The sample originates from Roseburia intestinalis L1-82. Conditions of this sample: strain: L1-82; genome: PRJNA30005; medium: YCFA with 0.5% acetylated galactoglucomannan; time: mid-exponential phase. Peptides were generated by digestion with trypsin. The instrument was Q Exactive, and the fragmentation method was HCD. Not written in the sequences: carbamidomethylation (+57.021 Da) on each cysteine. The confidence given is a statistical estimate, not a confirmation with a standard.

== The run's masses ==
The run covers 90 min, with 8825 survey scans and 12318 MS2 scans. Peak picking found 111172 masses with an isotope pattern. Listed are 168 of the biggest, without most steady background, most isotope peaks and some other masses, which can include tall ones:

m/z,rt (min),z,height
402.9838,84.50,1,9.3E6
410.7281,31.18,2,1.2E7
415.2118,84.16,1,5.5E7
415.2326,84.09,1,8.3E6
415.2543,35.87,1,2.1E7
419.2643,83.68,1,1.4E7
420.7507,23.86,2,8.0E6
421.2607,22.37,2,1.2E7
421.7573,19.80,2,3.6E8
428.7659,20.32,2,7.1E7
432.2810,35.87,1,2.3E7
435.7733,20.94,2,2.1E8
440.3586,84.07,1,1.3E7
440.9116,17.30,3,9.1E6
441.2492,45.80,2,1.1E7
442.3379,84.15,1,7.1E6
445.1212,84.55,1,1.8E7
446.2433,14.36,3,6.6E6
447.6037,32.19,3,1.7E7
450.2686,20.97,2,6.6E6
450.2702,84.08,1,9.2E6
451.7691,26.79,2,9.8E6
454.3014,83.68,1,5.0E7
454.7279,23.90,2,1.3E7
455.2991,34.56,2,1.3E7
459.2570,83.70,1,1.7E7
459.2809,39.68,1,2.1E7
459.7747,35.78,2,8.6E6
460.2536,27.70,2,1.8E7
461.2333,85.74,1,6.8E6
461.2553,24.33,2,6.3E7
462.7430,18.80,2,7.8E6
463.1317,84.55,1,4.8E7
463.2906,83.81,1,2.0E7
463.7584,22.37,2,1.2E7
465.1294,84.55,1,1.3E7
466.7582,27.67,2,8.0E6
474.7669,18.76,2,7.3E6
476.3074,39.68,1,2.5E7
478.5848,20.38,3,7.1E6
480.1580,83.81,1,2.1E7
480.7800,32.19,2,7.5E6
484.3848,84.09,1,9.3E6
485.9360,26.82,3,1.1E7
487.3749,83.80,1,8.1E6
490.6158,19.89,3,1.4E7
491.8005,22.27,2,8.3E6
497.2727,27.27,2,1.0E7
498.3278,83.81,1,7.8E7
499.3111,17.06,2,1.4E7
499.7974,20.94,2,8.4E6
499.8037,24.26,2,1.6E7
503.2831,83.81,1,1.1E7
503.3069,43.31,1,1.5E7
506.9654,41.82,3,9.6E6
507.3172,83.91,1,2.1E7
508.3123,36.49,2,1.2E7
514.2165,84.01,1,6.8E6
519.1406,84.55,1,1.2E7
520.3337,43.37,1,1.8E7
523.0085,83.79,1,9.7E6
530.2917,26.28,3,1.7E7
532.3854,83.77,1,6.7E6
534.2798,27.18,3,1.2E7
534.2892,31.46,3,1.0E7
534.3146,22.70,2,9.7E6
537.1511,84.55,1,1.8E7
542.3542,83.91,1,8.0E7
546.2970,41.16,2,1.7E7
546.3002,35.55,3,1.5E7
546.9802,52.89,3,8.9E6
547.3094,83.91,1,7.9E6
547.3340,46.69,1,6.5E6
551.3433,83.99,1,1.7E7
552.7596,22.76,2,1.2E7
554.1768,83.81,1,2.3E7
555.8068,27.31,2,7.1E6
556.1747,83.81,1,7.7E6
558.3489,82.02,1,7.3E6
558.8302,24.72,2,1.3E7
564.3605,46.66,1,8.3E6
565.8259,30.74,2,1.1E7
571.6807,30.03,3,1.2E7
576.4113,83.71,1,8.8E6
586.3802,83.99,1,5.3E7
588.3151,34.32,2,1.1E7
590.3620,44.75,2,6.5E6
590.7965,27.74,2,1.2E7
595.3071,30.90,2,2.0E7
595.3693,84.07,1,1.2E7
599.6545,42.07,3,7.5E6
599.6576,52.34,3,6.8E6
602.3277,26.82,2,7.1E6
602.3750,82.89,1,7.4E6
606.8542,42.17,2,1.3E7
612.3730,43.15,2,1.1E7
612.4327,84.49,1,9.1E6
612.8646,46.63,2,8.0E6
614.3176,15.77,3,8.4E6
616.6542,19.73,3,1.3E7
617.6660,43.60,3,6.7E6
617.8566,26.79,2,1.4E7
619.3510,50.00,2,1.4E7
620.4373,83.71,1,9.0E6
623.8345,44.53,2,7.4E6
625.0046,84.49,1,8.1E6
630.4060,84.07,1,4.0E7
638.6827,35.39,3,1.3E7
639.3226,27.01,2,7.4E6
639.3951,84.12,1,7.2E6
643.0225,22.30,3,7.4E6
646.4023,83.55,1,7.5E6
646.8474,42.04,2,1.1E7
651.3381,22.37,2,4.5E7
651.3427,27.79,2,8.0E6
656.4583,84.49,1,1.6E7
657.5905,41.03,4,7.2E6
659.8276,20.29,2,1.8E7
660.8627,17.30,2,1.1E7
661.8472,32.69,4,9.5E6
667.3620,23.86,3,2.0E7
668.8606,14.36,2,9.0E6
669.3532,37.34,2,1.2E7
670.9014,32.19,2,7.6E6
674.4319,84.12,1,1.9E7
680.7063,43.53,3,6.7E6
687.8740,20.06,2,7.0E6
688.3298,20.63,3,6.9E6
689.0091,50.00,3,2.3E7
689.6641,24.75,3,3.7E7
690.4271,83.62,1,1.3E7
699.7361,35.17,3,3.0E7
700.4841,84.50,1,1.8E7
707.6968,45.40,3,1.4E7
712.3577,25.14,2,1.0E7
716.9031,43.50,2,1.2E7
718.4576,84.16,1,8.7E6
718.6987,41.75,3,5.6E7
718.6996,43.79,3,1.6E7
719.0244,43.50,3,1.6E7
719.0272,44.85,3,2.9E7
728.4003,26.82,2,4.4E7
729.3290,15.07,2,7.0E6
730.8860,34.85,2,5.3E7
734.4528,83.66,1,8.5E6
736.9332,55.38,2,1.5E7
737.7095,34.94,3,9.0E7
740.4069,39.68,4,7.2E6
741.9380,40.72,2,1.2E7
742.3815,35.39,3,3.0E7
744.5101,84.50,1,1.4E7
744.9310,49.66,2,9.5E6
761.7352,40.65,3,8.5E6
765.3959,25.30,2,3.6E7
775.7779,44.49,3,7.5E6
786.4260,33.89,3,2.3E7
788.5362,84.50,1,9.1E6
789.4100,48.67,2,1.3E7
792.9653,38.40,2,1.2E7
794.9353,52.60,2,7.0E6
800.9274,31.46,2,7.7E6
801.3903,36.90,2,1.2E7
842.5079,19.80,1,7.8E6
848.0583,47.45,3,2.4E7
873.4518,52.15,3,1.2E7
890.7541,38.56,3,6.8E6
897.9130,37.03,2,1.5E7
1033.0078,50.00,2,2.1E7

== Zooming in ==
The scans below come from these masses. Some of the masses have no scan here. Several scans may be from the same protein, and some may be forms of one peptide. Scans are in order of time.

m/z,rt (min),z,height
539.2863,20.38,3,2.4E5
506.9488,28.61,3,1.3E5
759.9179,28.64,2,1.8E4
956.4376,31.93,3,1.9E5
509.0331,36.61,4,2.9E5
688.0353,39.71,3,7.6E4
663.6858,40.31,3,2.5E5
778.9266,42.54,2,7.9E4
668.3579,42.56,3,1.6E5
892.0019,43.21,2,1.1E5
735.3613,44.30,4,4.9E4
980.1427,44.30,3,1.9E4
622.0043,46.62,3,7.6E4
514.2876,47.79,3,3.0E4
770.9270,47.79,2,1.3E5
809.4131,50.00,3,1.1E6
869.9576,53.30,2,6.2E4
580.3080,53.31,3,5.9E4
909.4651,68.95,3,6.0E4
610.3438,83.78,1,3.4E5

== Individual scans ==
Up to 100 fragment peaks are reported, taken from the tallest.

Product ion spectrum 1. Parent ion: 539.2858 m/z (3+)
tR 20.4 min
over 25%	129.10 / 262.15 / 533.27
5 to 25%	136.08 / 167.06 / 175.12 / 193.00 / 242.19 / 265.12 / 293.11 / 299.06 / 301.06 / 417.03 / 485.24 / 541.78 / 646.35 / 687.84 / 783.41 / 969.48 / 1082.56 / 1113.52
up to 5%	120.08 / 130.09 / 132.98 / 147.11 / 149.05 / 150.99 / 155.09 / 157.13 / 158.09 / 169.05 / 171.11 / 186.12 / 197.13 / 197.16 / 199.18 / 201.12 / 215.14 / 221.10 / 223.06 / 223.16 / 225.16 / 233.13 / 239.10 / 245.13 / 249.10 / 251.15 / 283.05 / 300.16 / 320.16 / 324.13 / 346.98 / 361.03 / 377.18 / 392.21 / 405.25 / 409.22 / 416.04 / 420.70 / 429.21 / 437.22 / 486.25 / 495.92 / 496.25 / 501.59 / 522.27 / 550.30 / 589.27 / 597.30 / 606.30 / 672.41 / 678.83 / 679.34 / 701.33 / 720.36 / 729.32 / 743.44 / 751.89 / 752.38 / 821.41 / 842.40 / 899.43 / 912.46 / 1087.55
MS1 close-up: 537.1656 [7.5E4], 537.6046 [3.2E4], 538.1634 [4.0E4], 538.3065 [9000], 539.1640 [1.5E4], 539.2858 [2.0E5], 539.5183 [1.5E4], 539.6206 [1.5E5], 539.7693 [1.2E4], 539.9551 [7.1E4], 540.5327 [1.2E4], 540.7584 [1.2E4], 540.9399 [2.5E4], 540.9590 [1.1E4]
Peptide call: LKYELGEHLGVDSR (99%)
Peak annotations: 136.08 (Imm-Y); 158.09 (y1-NH3); 171.11 (int LG); 175.12 (y1); 223.16 (int HL-CO); 225.16 (b2-NH3); 242.19 (b2); 245.13 (y2-NH3); 251.15 (int HL); 262.15 (y2); 265.12 (int YE-CO); 293.11 (int YE); 300.16 (int ELG); 324.13 (int GEH); 377.18 (y3); 392.21 (y7++); 405.25 (b3); 437.22 (int LGEH); 485.24 (y9++); 501.59 (y13+++); 533.27 (y5); 541.78 (y10++); 597.30 (y11-H2O++); 606.30 (y11++); 646.35 (y6); 678.83 (y12-H2O++); 679.34 (y12-H2O++ isotope); 687.84 (y12++); 751.89 (y13++); 752.38 (y13++ isotope); 783.41 (y7); 912.46 (y8); 969.48 (y9); 1082.56 (y10)

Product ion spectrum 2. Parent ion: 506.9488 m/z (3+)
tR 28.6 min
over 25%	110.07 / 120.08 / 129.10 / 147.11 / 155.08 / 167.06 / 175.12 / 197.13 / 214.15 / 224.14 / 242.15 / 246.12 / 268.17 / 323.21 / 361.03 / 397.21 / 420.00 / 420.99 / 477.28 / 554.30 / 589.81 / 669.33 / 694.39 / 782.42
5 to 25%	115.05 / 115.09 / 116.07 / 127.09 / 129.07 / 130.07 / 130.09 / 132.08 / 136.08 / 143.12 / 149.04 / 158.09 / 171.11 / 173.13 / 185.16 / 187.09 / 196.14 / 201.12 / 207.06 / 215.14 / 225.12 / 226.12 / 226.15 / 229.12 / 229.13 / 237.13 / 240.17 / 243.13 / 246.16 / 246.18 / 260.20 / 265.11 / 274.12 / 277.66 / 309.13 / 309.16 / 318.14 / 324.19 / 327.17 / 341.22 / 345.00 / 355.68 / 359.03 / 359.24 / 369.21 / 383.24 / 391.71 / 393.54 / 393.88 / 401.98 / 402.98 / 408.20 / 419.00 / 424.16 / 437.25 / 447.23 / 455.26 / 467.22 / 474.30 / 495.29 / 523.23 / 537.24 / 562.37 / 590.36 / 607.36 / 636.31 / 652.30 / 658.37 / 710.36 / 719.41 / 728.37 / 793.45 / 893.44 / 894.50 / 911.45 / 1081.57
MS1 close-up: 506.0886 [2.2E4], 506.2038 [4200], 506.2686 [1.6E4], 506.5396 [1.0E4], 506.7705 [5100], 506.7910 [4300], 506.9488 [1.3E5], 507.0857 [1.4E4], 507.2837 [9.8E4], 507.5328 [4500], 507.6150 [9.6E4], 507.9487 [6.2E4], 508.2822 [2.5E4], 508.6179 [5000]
Peptide call: QLVPGLELDGNHVK (99%)
Peak annotations: 110.07 (Imm-H); 129.10 (y1-H2O); 130.09 (y1-NH3); 147.11 (y1); 214.15 (a2); 224.14 (b2-H2O); 225.12 (b2-NH3); 242.15 (b2); 246.18 (y2); 268.17 (int PGL); 277.66 (y5++); 309.13 (int GNH); 323.21 (b3-H2O); 324.19 (b3-NH3); 341.22 (b3); 383.24 (y3); 391.71 (y7++); 393.54 (y11+++); 393.88 (y11+++ isotope); 397.21 (int PGLE); 408.20 (int GNHV); 424.16 (int DGNH); 447.23 (y8-H2O++); 477.28 (b5-H2O); 495.29 (b5); 554.30 (y5); 589.81 (y11++); 590.36 (b6-H2O); 652.30 (y6-NH3); 669.33 (y6); 719.41 (b7-H2O); 782.42 (y7); 893.44 (y8-H2O); 911.45 (y8); 1081.57 (y10)

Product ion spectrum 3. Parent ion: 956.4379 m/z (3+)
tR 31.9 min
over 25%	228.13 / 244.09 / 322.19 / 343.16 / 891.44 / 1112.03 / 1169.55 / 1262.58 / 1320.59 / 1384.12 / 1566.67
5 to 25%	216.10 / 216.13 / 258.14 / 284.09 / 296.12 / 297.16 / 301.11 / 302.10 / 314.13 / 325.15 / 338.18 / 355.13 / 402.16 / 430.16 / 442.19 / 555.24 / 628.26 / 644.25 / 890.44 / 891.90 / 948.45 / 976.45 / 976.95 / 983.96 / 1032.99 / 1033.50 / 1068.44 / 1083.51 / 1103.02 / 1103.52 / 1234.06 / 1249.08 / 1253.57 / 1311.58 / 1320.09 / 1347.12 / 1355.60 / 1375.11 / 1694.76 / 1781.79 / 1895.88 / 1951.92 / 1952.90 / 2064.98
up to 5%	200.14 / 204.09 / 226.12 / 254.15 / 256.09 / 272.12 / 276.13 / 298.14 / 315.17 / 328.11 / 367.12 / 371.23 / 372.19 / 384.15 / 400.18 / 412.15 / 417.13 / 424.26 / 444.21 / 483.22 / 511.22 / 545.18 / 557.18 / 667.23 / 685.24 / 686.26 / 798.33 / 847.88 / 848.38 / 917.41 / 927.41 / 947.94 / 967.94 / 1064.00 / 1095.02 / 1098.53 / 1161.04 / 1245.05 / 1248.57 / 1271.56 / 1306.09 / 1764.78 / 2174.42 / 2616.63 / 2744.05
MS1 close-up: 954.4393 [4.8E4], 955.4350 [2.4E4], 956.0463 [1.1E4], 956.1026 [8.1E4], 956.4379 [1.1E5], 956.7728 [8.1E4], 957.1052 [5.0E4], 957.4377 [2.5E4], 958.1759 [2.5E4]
Peptide call: unassigned

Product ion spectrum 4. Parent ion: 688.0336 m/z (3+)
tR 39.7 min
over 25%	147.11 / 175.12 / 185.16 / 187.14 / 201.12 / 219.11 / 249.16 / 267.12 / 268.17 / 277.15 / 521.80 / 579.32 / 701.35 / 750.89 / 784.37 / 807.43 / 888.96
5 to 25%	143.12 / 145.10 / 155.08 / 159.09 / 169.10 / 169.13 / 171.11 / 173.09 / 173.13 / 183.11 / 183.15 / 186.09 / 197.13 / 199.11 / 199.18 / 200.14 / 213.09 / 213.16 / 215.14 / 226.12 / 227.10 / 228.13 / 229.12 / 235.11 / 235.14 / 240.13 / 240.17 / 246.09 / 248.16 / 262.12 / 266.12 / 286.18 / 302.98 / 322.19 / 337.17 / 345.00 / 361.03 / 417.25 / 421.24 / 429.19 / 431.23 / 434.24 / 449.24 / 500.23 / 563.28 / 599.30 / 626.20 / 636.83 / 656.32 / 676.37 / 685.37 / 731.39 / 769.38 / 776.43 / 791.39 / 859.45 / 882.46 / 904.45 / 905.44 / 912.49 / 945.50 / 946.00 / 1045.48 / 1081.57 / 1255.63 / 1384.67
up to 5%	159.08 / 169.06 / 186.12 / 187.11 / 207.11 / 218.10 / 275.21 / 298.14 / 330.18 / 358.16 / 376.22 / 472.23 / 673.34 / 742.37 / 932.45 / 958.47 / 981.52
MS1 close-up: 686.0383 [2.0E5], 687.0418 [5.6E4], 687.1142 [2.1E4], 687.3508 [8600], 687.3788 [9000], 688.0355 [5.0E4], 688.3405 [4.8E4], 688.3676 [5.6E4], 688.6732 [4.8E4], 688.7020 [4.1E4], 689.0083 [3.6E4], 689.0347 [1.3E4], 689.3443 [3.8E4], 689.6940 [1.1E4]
Peptide call: ATIYIVEDDINIREIER (99%)
Peak annotations: 145.10 (a2); 155.08 (b2-H2O); 173.09 (b2); 175.12 (y1); 185.16 (int IV-CO); 187.14 (int TI-CO); 197.13 (int TI-H2O); 200.14 (int IN-CO); 201.12 (int VE-CO); 213.16 (int IV); 215.14 (int TI); 228.13 (int IN); 229.12 (int VE); 249.16 (int IY-CO); 268.17 (b3-H2O); 277.15 (int IY); 286.18 (b3); 376.22 (int YIV); 417.25 (y3); 421.24 (a4); 431.23 (b4-H2O); 449.24 (b4); 521.80 (y8++); 579.32 (y9++); 636.83 (y10++); 685.37 (y5-NH3); 701.35 (y11++); 742.37 (y12-NH3++); 750.89 (y12++); 807.43 (y13++); 888.96 (y14++); 912.49 (y7-NH3); 945.50 (y15++); 946.00 (y15++ isotope); 1255.63 (y10-NH3); 1384.67 (y11-NH3)

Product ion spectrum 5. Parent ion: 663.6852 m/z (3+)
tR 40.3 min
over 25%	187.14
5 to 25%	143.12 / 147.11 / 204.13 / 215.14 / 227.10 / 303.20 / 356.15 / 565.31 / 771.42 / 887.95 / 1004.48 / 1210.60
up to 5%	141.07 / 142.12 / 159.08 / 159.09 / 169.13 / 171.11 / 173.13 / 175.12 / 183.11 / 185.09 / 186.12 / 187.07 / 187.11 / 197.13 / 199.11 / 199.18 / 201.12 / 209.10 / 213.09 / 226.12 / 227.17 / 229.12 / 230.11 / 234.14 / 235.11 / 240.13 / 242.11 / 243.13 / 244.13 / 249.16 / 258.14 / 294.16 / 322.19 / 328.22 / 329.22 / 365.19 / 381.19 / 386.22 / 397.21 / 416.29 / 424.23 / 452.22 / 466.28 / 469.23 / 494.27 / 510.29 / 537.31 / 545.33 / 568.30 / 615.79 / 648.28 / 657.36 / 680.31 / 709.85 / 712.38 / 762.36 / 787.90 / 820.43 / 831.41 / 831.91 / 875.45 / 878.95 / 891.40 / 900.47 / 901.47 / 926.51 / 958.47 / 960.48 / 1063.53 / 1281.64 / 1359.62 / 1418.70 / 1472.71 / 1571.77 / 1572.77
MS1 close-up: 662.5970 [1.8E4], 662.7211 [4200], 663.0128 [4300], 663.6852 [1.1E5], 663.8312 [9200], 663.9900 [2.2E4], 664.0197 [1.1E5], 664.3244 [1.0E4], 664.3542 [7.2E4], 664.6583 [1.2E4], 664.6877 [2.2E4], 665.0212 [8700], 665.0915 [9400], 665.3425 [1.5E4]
Peptide call: TILSGVHAFYEPEELVGK (99%)
Peak annotations: 147.11 (y1); 173.13 (int LS-CO); 183.11 (int LS-H2O); 186.12 (y2-H2O); 187.11 (y2-NH3); 187.14 (a2); 197.13 (b2-H2O); 199.11 (int EP-CO); 199.18 (int IL-CO); 201.12 (int LS); 204.13 (y2); 209.10 (int HA); 215.14 (b2); 226.12 (int SGV-H2O); 227.10 (int EP); 227.17 (int IL); 240.13 (int LSG-H2O); 243.13 (int EL); 244.13 (int SGV); 258.14 (int LSG); 294.16 (int GVH); 303.20 (y3); 328.22 (b3); 356.15 (int EPE); 365.19 (int GVHA); 381.19 (int SGVH); 386.22 (y7++); 416.29 (y4); 469.23 (int PEEL); 545.33 (y5); 568.30 (int PEELV); 709.85 (y12++); 771.42 (y7); 787.90 (y14++); 831.41 (y15++); 831.91 (y15++ isotope); 878.95 (y16-H2O++); 887.95 (y16++); 900.47 (y8); 901.47 (y8 isotope); 926.51 (b9); 1063.53 (y9); 1210.60 (y10); 1281.64 (y11); 1418.70 (y12)

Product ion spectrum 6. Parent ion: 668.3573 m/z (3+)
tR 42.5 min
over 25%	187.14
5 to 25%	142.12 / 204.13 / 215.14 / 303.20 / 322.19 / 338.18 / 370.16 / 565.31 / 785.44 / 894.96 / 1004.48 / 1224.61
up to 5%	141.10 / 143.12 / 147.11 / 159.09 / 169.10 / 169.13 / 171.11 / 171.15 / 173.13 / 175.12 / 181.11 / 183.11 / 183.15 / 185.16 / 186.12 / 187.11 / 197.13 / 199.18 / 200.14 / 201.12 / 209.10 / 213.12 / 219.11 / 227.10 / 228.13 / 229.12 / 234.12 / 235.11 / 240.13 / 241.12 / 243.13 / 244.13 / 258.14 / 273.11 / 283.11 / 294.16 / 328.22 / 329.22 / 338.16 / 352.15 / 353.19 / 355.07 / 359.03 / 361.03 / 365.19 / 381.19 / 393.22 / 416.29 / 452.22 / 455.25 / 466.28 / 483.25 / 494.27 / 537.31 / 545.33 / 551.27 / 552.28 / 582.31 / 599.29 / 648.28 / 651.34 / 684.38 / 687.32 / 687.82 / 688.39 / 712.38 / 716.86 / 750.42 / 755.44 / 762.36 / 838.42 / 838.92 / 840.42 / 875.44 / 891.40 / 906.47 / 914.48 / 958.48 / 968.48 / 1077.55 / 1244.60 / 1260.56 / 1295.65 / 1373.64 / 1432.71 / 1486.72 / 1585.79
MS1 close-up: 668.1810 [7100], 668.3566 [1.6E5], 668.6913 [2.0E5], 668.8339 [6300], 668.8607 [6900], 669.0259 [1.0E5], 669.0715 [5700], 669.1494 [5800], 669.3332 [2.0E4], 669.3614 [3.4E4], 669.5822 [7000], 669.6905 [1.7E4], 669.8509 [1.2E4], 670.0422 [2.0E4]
Against scan 5, this peptide measures about 14.02 Da heavier. The peaks in common include scan 5's b2, b3, y1, y2, y3, y4 and y5. Shifted by that mass, divided by the ion's charge: that scan's y7 to 785.44, y7++ to 393.22, y8 to 914.48, y9 to 1077.55, y10 to 1224.61.
Peptide call: TILSGVHAFYEPE(+14.02)ELVGK (85%); alternatively TILSGVHAFYEPEE(+14.02)LVGK (5%)
The peaks do not settle the modification site.
Peak annotations under the best match: 147.11 (y1); 173.13 (int LS-CO); 181.11 (int HA-CO); 183.11 (int LS-H2O); 186.12 (y2-H2O); 187.11 (y2-NH3); 187.14 (a2); 197.13 (b2-H2O); 201.12 (int LS); 204.13 (y2); 209.10 (int HA); 213.12 (int PE(+14.02)-CO); 215.14 (b2); 219.11 (int AF); 227.10 (int EP); 240.13 (int LSG-H2O); 241.12 (int PE(+14.02)); 243.13 (int EL); 244.13 (int SGV); 258.14 (int LSG); 273.11 (int E(+14.02)E); 294.16 (int GVH); 303.20 (y3); 328.22 (b3); 352.15 (int EPE(+14.02)-H2O); 365.19 (int GVHA); 370.16 (int EPE(+14.02)); 381.19 (int SGVH); 393.22 (y7++); 416.29 (y4); 483.25 (int PE(+14.02)EL); 545.33 (y5); 582.31 (int PE(+14.02)ELV); 688.39 (y6); 716.86 (y12++); 785.44 (y7); 838.42 (y15++); 838.92 (y15++ isotope); 894.96 (y16++); 914.48 (y8); 1077.55 (y9); 1224.61 (y10); 1295.65 (y11); 1432.71 (y12)

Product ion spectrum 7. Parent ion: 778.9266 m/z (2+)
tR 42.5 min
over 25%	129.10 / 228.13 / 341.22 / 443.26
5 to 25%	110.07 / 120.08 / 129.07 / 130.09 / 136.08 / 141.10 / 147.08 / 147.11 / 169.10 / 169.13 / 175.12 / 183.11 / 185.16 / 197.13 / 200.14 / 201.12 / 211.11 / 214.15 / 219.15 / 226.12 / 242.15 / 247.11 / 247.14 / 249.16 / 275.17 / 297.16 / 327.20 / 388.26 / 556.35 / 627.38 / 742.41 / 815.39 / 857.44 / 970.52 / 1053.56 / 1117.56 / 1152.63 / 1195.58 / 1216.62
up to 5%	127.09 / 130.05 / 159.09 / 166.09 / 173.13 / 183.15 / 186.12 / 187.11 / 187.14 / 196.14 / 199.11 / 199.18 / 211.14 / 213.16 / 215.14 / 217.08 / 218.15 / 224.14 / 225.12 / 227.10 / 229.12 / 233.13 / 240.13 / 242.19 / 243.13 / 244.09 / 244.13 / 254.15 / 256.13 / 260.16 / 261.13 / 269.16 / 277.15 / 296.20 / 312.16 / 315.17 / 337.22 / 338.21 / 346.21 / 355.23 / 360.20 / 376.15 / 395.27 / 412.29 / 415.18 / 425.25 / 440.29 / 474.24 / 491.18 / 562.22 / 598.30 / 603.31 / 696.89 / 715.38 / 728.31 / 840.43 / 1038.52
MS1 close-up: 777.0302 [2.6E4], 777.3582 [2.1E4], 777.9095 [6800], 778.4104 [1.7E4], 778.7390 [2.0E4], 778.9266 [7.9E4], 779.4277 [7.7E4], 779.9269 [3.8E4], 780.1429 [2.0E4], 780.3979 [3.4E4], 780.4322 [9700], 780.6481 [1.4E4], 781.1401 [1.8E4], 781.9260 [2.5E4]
Peptide call: LNLVM(+15.99)LDDAIPAGAK (99%)
Peak annotations: 129.07 (int AG); 129.10 (y1-H2O); 130.09 (y1-NH3); 141.10 (int PA-CO); 147.11 (y1); 169.10 (int PA); 183.15 (int IP-CO); 185.16 (int LV-CO); 200.14 (a2); 201.12 (y2-NH3); 211.11 (b2-NH3); 211.14 (int IP); 213.16 (int LV); 218.15 (y2); 226.12 (int PAG); 228.13 (b2); 229.12 (int LD); 233.13 (int M(+15.99)L-CO); 247.11 (int VM(+15.99)); 261.13 (int M(+15.99)L); 275.17 (y3); 297.16 (int PAGA); 327.20 (int NLV); 341.22 (b3); 346.21 (y4); 360.20 (int LVM(+15.99)); 376.15 (int M(+15.99)LD); 412.29 (a4); 415.18 (int LDDA); 440.29 (b4); 443.26 (y5); 474.24 (int NLVM(+15.99)); 491.18 (int M(+15.99)LDD); 556.35 (y6); 627.38 (y7); 742.41 (y8); 857.44 (y9); 970.52 (y10); 1053.56 (y11-CH4SO); 1117.56 (y11); 1152.63 (y12-CH4SO); 1216.62 (y12)

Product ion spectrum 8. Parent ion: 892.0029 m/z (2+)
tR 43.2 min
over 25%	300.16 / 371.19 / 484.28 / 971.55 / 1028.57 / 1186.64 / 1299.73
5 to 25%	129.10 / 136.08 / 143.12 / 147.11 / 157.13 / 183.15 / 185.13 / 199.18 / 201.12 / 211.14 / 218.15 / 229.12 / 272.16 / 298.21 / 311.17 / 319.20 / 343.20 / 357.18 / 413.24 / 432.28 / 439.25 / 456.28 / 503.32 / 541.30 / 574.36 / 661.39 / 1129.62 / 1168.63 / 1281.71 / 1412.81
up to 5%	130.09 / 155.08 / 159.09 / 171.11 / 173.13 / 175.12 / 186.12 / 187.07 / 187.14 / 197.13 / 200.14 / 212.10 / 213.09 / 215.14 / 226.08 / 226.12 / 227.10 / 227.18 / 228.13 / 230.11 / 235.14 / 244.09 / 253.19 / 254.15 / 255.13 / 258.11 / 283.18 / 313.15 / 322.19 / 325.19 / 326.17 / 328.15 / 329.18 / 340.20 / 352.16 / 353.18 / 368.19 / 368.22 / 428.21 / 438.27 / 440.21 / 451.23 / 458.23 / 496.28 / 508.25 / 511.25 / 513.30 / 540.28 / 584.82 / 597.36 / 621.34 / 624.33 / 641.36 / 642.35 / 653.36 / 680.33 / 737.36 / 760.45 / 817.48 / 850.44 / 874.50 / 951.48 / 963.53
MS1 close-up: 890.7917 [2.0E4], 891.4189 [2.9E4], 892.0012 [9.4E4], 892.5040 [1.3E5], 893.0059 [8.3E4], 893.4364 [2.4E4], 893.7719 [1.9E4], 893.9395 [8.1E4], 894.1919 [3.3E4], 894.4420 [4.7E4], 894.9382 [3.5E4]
Peptide call: ADIAIIGTGPGGVSAALTAK (99%)
Peak annotations: 129.10 (y1-H2O); 130.09 (y1-NH3); 143.12 (int IG-CO); 147.11 (y1); 155.08 (int GP); 157.13 (int IA-CO); 171.11 (int IG); 185.13 (int IA); 187.07 (b2); 187.14 (int LT-CO); 197.13 (int LT-H2O); 199.18 (int II-CO); 200.14 (y2-H2O); 201.12 (y2-NH3); 212.10 (int GPG); 215.14 (int LT); 218.15 (y2); 227.18 (int II); 229.12 (int DI); 230.11 (int SAA); 272.16 (a3); 298.21 (int IAI); 300.16 (b3); 311.17 (int PGGV); 313.15 (int GTGP); 319.20 (y3); 329.18 (int IGTG); 343.20 (a4); 353.18 (b4-H2O); 371.19 (b4); 413.24 (int DIAI); 432.28 (y4); 456.28 (a5); 484.28 (b5); 503.32 (y5); 574.36 (y6); 584.82 (y14-H2O++); 597.36 (b6); 641.36 (y15-H2O++); 661.39 (y7); 760.45 (y8); 817.48 (y9); 874.50 (y10); 971.55 (y11); 1028.57 (y12); 1129.62 (y13); 1168.63 (y14-H2O); 1186.64 (y14); 1281.71 (y15-H2O); 1299.73 (y15); 1412.81 (y16)

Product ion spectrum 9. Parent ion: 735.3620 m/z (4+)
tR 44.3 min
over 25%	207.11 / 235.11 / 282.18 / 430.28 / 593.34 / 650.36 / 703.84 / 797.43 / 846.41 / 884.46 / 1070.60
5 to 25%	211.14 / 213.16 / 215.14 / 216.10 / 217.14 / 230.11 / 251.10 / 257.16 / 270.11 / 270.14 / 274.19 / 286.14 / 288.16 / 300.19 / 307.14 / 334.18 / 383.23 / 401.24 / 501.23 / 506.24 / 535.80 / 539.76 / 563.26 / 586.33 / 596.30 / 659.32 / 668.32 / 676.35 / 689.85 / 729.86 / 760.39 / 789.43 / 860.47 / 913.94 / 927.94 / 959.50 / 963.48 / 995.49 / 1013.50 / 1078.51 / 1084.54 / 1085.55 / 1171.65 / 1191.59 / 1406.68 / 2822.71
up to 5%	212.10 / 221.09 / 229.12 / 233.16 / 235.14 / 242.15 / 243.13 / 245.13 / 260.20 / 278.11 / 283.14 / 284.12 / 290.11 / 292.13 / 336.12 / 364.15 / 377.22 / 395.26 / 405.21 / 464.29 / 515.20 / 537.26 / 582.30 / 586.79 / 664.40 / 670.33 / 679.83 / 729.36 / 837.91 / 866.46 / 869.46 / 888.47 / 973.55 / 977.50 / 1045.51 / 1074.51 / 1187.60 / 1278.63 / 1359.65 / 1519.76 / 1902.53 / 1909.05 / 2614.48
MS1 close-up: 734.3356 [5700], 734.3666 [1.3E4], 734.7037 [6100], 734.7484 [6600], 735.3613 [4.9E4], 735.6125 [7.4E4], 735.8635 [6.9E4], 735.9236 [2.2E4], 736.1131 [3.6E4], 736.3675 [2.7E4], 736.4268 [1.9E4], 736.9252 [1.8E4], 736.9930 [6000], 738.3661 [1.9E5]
Peptide call: YAVAGNHLHDISGAIGDYAESFGYGVVR (99%)
Peak annotations: 207.11 (a2); 216.10 (int SGA); 221.09 (int GY); 229.12 (int DI); 235.11 (b2); 242.15 (int AVA); 257.16 (y2-NH3); 274.19 (y2); 278.11 (int GYG); 286.14 (int IGD); 292.13 (int SFG); 334.18 (b3); 336.12 (int GDY); 364.15 (int YAE); 377.22 (a4); 405.21 (b4); 430.28 (y4); 539.76 (b10++); 593.34 (y5); 596.30 (b11++); 650.36 (y6); 659.32 (b13-H2O++); 668.32 (b13++); 703.84 (b14++); 760.39 (b15++); 797.43 (y7); 846.41 (b17++); 866.46 (y8-H2O); 884.46 (y8); 927.94 (b18++); 963.48 (b9); 995.49 (y9-H2O); 1013.50 (y9); 1078.51 (b10); 1084.54 (y10); 1085.55 (y10 isotope); 1191.59 (b11); 1278.63 (b12); 1406.68 (b14); 1519.76 (b15)

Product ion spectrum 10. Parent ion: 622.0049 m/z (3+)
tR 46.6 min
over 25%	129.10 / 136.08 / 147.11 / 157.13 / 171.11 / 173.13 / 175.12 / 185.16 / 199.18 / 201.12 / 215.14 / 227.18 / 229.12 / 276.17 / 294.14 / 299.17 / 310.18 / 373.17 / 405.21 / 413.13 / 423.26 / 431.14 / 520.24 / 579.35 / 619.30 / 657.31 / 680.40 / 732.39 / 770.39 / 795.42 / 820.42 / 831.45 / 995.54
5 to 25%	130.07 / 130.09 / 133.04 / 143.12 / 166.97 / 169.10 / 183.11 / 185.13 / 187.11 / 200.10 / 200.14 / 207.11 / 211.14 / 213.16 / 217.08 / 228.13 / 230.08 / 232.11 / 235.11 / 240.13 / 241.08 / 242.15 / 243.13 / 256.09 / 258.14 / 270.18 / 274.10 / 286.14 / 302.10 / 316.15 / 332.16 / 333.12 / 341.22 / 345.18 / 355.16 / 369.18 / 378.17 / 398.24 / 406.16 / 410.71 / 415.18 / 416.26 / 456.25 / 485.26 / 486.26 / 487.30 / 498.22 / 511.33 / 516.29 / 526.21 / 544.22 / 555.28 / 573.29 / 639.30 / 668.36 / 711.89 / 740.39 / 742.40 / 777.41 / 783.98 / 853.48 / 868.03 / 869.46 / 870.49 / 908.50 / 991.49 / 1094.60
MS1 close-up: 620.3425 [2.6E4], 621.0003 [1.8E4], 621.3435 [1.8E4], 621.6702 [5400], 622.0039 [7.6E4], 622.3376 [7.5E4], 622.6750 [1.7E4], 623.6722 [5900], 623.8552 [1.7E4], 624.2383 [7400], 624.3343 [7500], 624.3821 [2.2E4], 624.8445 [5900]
Peptide call: IIEEGDIVSLDTGVIYK (99%)
Peak annotations: 129.10 (y1-H2O); 130.09 (y1-NH3); 136.08 (Imm-Y); 147.11 (y1); 199.18 (a2); 227.18 (b2); 240.13 (int TGV-H2O); 256.09 (int DTG-H2O); 258.14 (int TGV); 270.18 (int GVI); 274.10 (int DTG); 286.14 (int GDI); 302.10 (int EGD); 310.18 (y2); 316.15 (int SLD); 373.17 (int DTGV); 415.18 (int EGDI); 423.26 (y3); 431.14 (int EEGD); 485.26 (b4); 579.35 (y5); 639.30 (b6-H2O); 657.31 (b6); 680.40 (y6); 742.40 (a7); 770.39 (b7); 777.41 (y7-H2O); 795.42 (y7); 869.46 (b8); 908.50 (y8); 995.54 (y9); 1094.60 (y10)

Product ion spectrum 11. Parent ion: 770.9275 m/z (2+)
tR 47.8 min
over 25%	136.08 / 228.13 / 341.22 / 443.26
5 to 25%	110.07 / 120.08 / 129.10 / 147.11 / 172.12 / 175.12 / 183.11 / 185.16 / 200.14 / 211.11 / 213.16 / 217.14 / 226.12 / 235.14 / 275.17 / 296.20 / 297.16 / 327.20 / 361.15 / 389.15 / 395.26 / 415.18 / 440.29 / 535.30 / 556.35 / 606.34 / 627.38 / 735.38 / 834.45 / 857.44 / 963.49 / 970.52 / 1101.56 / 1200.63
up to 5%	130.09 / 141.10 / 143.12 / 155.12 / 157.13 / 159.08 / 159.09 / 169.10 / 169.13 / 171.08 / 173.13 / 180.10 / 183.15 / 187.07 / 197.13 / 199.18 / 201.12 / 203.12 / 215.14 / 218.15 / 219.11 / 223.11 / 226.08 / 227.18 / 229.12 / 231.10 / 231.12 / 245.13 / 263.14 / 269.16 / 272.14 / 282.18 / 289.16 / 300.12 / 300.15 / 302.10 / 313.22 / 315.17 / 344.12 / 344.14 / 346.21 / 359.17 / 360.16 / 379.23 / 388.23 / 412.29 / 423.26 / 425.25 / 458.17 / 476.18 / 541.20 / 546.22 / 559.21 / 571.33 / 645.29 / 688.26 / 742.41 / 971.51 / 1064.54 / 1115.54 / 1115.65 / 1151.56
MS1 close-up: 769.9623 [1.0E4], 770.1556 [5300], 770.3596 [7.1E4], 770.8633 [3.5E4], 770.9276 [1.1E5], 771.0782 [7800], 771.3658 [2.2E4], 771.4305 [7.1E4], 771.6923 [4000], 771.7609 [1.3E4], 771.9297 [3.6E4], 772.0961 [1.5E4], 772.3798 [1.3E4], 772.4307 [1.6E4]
Relative to scan 7, the neutral mass is about 16.00 Da lighter. The peaks in common include that scan's y3, y4, y5, y6, y7, y8, y9 and y10. Shifted by that mass: that scan's y11 to 1101.56, y12 to 1200.63.
Peptide call: LNLVMLDDAIPAGAK (99%)
Peak annotations: 129.10 (y1-H2O); 130.09 (y1-NH3); 141.10 (int PA-CO); 147.11 (y1); 159.08 (int DA-CO); 169.10 (int PA); 185.16 (int LV-CO); 187.07 (int DA); 200.14 (a2); 201.12 (y2-NH3); 203.12 (int VM-CO); 211.11 (b2-NH3); 213.16 (int LV); 217.14 (int ML-CO); 218.15 (y2); 226.12 (int PAG); 228.13 (b2); 229.12 (int LD); 231.12 (int VM); 245.13 (int ML); 275.17 (y3); 282.18 (int AIP); 297.16 (int PAGA); 300.15 (int DAI); 302.10 (int DDA); 313.22 (a3); 327.20 (int NLV); 341.22 (b3); 344.14 (int LDD); 346.21 (y4); 360.16 (int MLD); 412.29 (a4); 415.18 (int LDDA); 423.26 (b4-NH3); 440.29 (b4); 443.26 (y5); 556.35 (y6); 571.33 (b5); 627.38 (y7); 742.41 (y8); 857.44 (y9); 970.52 (y10); 1101.56 (y11); 1200.63 (y12)

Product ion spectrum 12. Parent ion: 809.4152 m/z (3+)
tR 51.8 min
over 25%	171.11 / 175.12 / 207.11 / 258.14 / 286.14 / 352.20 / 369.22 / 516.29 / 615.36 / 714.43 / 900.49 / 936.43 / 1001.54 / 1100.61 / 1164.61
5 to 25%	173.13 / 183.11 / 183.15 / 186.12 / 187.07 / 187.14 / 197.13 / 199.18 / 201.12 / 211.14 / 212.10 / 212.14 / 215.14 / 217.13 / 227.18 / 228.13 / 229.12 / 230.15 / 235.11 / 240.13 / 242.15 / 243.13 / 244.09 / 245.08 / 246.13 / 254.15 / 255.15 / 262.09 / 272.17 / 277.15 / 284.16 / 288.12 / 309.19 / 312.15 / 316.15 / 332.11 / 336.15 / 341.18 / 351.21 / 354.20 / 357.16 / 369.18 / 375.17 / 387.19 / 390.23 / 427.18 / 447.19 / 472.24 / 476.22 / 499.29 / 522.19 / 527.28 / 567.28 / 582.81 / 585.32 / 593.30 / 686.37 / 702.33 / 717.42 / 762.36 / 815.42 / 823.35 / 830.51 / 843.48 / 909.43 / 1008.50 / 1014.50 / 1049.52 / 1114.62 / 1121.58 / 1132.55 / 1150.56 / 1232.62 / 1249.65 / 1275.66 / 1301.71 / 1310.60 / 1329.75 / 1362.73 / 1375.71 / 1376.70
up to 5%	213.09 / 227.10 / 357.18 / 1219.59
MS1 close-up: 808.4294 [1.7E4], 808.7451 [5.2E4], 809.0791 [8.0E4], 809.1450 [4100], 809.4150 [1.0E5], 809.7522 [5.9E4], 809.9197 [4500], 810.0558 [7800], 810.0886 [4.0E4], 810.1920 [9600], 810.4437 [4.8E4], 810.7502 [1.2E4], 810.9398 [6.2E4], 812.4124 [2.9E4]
Peptide call: GLDLGADDYITKPFGVM(+15.99)ELISR (65%)
Peak annotations: 171.11 (b2); 175.12 (y1); 258.14 (a3); 286.14 (b3); 499.29 (a6); 527.28 (b6); 582.81 (y10++); 1014.50 (y18++); 1100.61 (y10-CH4SO); 1164.61 (y10); 1329.75 (y12-CH4SO)

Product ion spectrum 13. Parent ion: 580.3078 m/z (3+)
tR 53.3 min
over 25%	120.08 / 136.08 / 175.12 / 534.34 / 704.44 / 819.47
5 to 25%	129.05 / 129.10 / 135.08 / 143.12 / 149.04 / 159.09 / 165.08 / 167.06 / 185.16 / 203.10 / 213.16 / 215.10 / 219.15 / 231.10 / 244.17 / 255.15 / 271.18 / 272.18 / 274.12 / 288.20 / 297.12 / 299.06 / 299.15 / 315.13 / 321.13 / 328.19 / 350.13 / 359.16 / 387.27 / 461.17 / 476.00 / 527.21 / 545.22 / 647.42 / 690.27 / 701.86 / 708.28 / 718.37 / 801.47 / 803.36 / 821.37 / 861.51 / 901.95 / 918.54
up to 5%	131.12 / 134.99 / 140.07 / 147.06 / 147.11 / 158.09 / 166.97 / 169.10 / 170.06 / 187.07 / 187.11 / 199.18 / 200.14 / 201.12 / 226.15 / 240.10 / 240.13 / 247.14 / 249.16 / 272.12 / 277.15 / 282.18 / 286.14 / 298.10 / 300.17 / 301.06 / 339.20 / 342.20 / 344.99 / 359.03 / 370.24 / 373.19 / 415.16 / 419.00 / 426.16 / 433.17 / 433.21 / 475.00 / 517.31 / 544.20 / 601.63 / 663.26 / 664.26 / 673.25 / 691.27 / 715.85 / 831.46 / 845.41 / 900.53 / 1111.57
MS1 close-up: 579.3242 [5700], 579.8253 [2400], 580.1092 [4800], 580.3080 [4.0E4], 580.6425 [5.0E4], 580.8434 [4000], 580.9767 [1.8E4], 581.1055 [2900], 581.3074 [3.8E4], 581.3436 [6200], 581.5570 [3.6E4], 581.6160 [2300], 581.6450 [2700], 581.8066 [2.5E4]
Peptide call: TEQGEYLVDGIFVLR (99%)
Peak annotations: 120.08 (Imm-F); 136.08 (Imm-Y); 158.09 (y1-NH3); 175.12 (y1); 185.16 (int LV-CO); 187.07 (int GE); 187.11 (int VD-CO); 203.10 (a2); 213.16 (int LV); 215.10 (int VD); 219.15 (int FV-CO); 231.10 (b2); 247.14 (int FV); 249.16 (int YL-CO); 271.18 (y2-NH3); 272.12 (int VDG); 277.15 (int YL); 286.14 (int DGI); 288.20 (y2); 297.12 (int EQG-H2O); 315.13 (int EQG); 328.19 (int LVD); 350.13 (int GEY); 359.16 (b3); 370.24 (y3-NH3); 387.27 (y3); 433.21 (int DGIF); 517.31 (y4-NH3); 527.21 (b5-H2O); 534.34 (y4); 545.22 (b5); 647.42 (y5); 690.27 (b6-H2O); 704.44 (y6); 708.28 (b6); 801.47 (y7-H2O); 803.36 (b7-H2O); 819.47 (y7); 821.37 (b7); 900.53 (y8-H2O); 918.54 (y8)

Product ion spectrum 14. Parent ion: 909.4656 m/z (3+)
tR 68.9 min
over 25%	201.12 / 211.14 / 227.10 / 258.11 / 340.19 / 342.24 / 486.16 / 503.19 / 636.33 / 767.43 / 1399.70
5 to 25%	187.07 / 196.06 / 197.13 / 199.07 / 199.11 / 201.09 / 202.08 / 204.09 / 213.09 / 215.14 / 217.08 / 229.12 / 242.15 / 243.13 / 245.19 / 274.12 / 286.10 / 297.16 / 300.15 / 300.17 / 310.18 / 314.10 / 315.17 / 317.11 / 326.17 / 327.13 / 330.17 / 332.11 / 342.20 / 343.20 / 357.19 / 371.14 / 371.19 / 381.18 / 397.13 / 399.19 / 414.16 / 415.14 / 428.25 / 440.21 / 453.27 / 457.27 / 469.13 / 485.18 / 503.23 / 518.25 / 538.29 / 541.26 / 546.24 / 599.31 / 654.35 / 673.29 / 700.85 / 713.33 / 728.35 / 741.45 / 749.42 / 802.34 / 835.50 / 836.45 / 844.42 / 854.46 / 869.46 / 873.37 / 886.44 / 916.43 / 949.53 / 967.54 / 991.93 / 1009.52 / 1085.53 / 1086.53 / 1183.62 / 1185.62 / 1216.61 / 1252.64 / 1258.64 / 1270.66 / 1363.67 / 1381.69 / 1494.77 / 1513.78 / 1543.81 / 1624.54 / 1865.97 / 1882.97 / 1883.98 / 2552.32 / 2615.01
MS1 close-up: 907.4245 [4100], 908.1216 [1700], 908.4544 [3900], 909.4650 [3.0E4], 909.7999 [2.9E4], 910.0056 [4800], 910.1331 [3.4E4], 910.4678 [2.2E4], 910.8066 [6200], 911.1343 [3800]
Peptide call: EGKPEILSLTDSEIAEGIWSNDPIL (99%)
Peak annotations: 187.07 (b2); 245.19 (y2); 258.11 (int AEG); 297.16 (b3-H2O); 300.15 (int EGI); 314.10 (int DSE-H2O); 315.17 (b3); 317.11 (int SND); 326.17 (int DPI); 327.13 (int NDP); 330.17 (int LTD); 332.11 (int DSE); 340.19 (int PEI); 342.24 (y3); 357.19 (int GIW); 371.19 (int IAEG); 414.16 (int SNDP); 440.21 (int NDPI); 453.27 (int PEIL); 457.27 (y4); 503.19 (int WSND); 541.26 (b5); 636.33 (b6-H2O); 654.35 (b6); 749.42 (b7-H2O); 767.43 (b7); 836.45 (b8-H2O); 844.42 (y7); 854.46 (b8); 949.53 (b9-H2O); 967.54 (b9); 1183.62 (b11); 1252.64 (b12-H2O); 1270.66 (b12); 1381.69 (b13-H2O); 1399.70 (b13); 1494.77 (b14-H2O); 1882.97 (b18); 1883.98 (b18 isotope)

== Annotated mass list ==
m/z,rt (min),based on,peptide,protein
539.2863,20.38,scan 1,LKYELGEHLGVDSR,ldh
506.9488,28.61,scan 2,QLVPGLELDGNHVK,Pyridine nucleotide-disulfide oxidoreductase (C7GG14)
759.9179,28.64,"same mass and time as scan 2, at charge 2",QLVPGLELDGNHVK,Pyridine nucleotide-disulfide oxidoreductase (C7GG14)
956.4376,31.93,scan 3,not assigned,-
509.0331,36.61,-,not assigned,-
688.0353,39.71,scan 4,ATIYIVEDDINIREIER,Stage 0 sporulation protein A homolog (C7GAU2)
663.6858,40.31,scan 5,TILSGVHAFYEPEELVGK,"a variant or close relative of Putative methionine--tRNA ligase, beta subunit (C7GDD4)"
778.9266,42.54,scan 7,LNLVM(+15.99)LDDAIPAGAK,"Putative methionine--tRNA ligase, beta subunit (C7GDD4)"
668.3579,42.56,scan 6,TILSGVHAFYEPE(+14.02)ELVGK (site uncertain),"a variant or close relative of Putative methionine--tRNA ligase, beta subunit (C7GDD4)"
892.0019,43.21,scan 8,ADIAIIGTGPGGVSAALTAK,Pyridine nucleotide-disulfide oxidoreductase (C7GG14)
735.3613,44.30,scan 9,YAVAGNHLHDISGAIGDYAESFGYGVVR,Methionine aminopeptidase (A0A173VDA6)
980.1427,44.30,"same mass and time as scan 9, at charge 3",YAVAGNHLHDISGAIGDYAESFGYGVVR,Methionine aminopeptidase (A0A173VDA6)
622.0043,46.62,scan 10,IIEEGDIVSLDTGVIYK,Methionine aminopeptidase (A0A173VDA6)
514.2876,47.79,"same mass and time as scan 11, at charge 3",LNLVMLDDAIPAGAK,"Putative methionine--tRNA ligase, beta subunit (C7GDD4)"
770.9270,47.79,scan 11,LNLVMLDDAIPAGAK,"Putative methionine--tRNA ligase, beta subunit (C7GDD4)"
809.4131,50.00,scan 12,GLDLGADDYITKPFGVM(+15.99)ELISR (uncertain),"Stage 0 sporulation protein A homolog (C7GAU2), if the peptide is right"
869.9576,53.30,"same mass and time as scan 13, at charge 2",TEQGEYLVDGIFVLR,Pyridine nucleotide-disulfide oxidoreductase (C7GG14)
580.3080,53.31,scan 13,TEQGEYLVDGIFVLR,Pyridine nucleotide-disulfide oxidoreductase (C7GG14)
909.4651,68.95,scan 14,EGKPEILSLTDSEIAEGIWSNDPIL,Methionine aminopeptidase (A0A173VDA6)
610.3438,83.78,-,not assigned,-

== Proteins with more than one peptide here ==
- Scans 2, 8 and 13: 3 peptides of Pyridine nucleotide-disulfide oxidoreductase (ROSINTL182_08874, C7GG14). These scans cover residues 8-27, 208-222 and 229-242 of its 295 residues.
- Scans 5, 6, 7 and 11: 2 peptides of Putative methionine--tRNA ligase, beta subunit (ROSINTL182_07935, C7GDD4) or of its close relatives.
- Scans 9, 10 and 14: 3 peptides of Methionine aminopeptidase (map_1, A0A173VDA6). These scans cover residues 86-102, 138-165 and 241-265 of its 265 residues.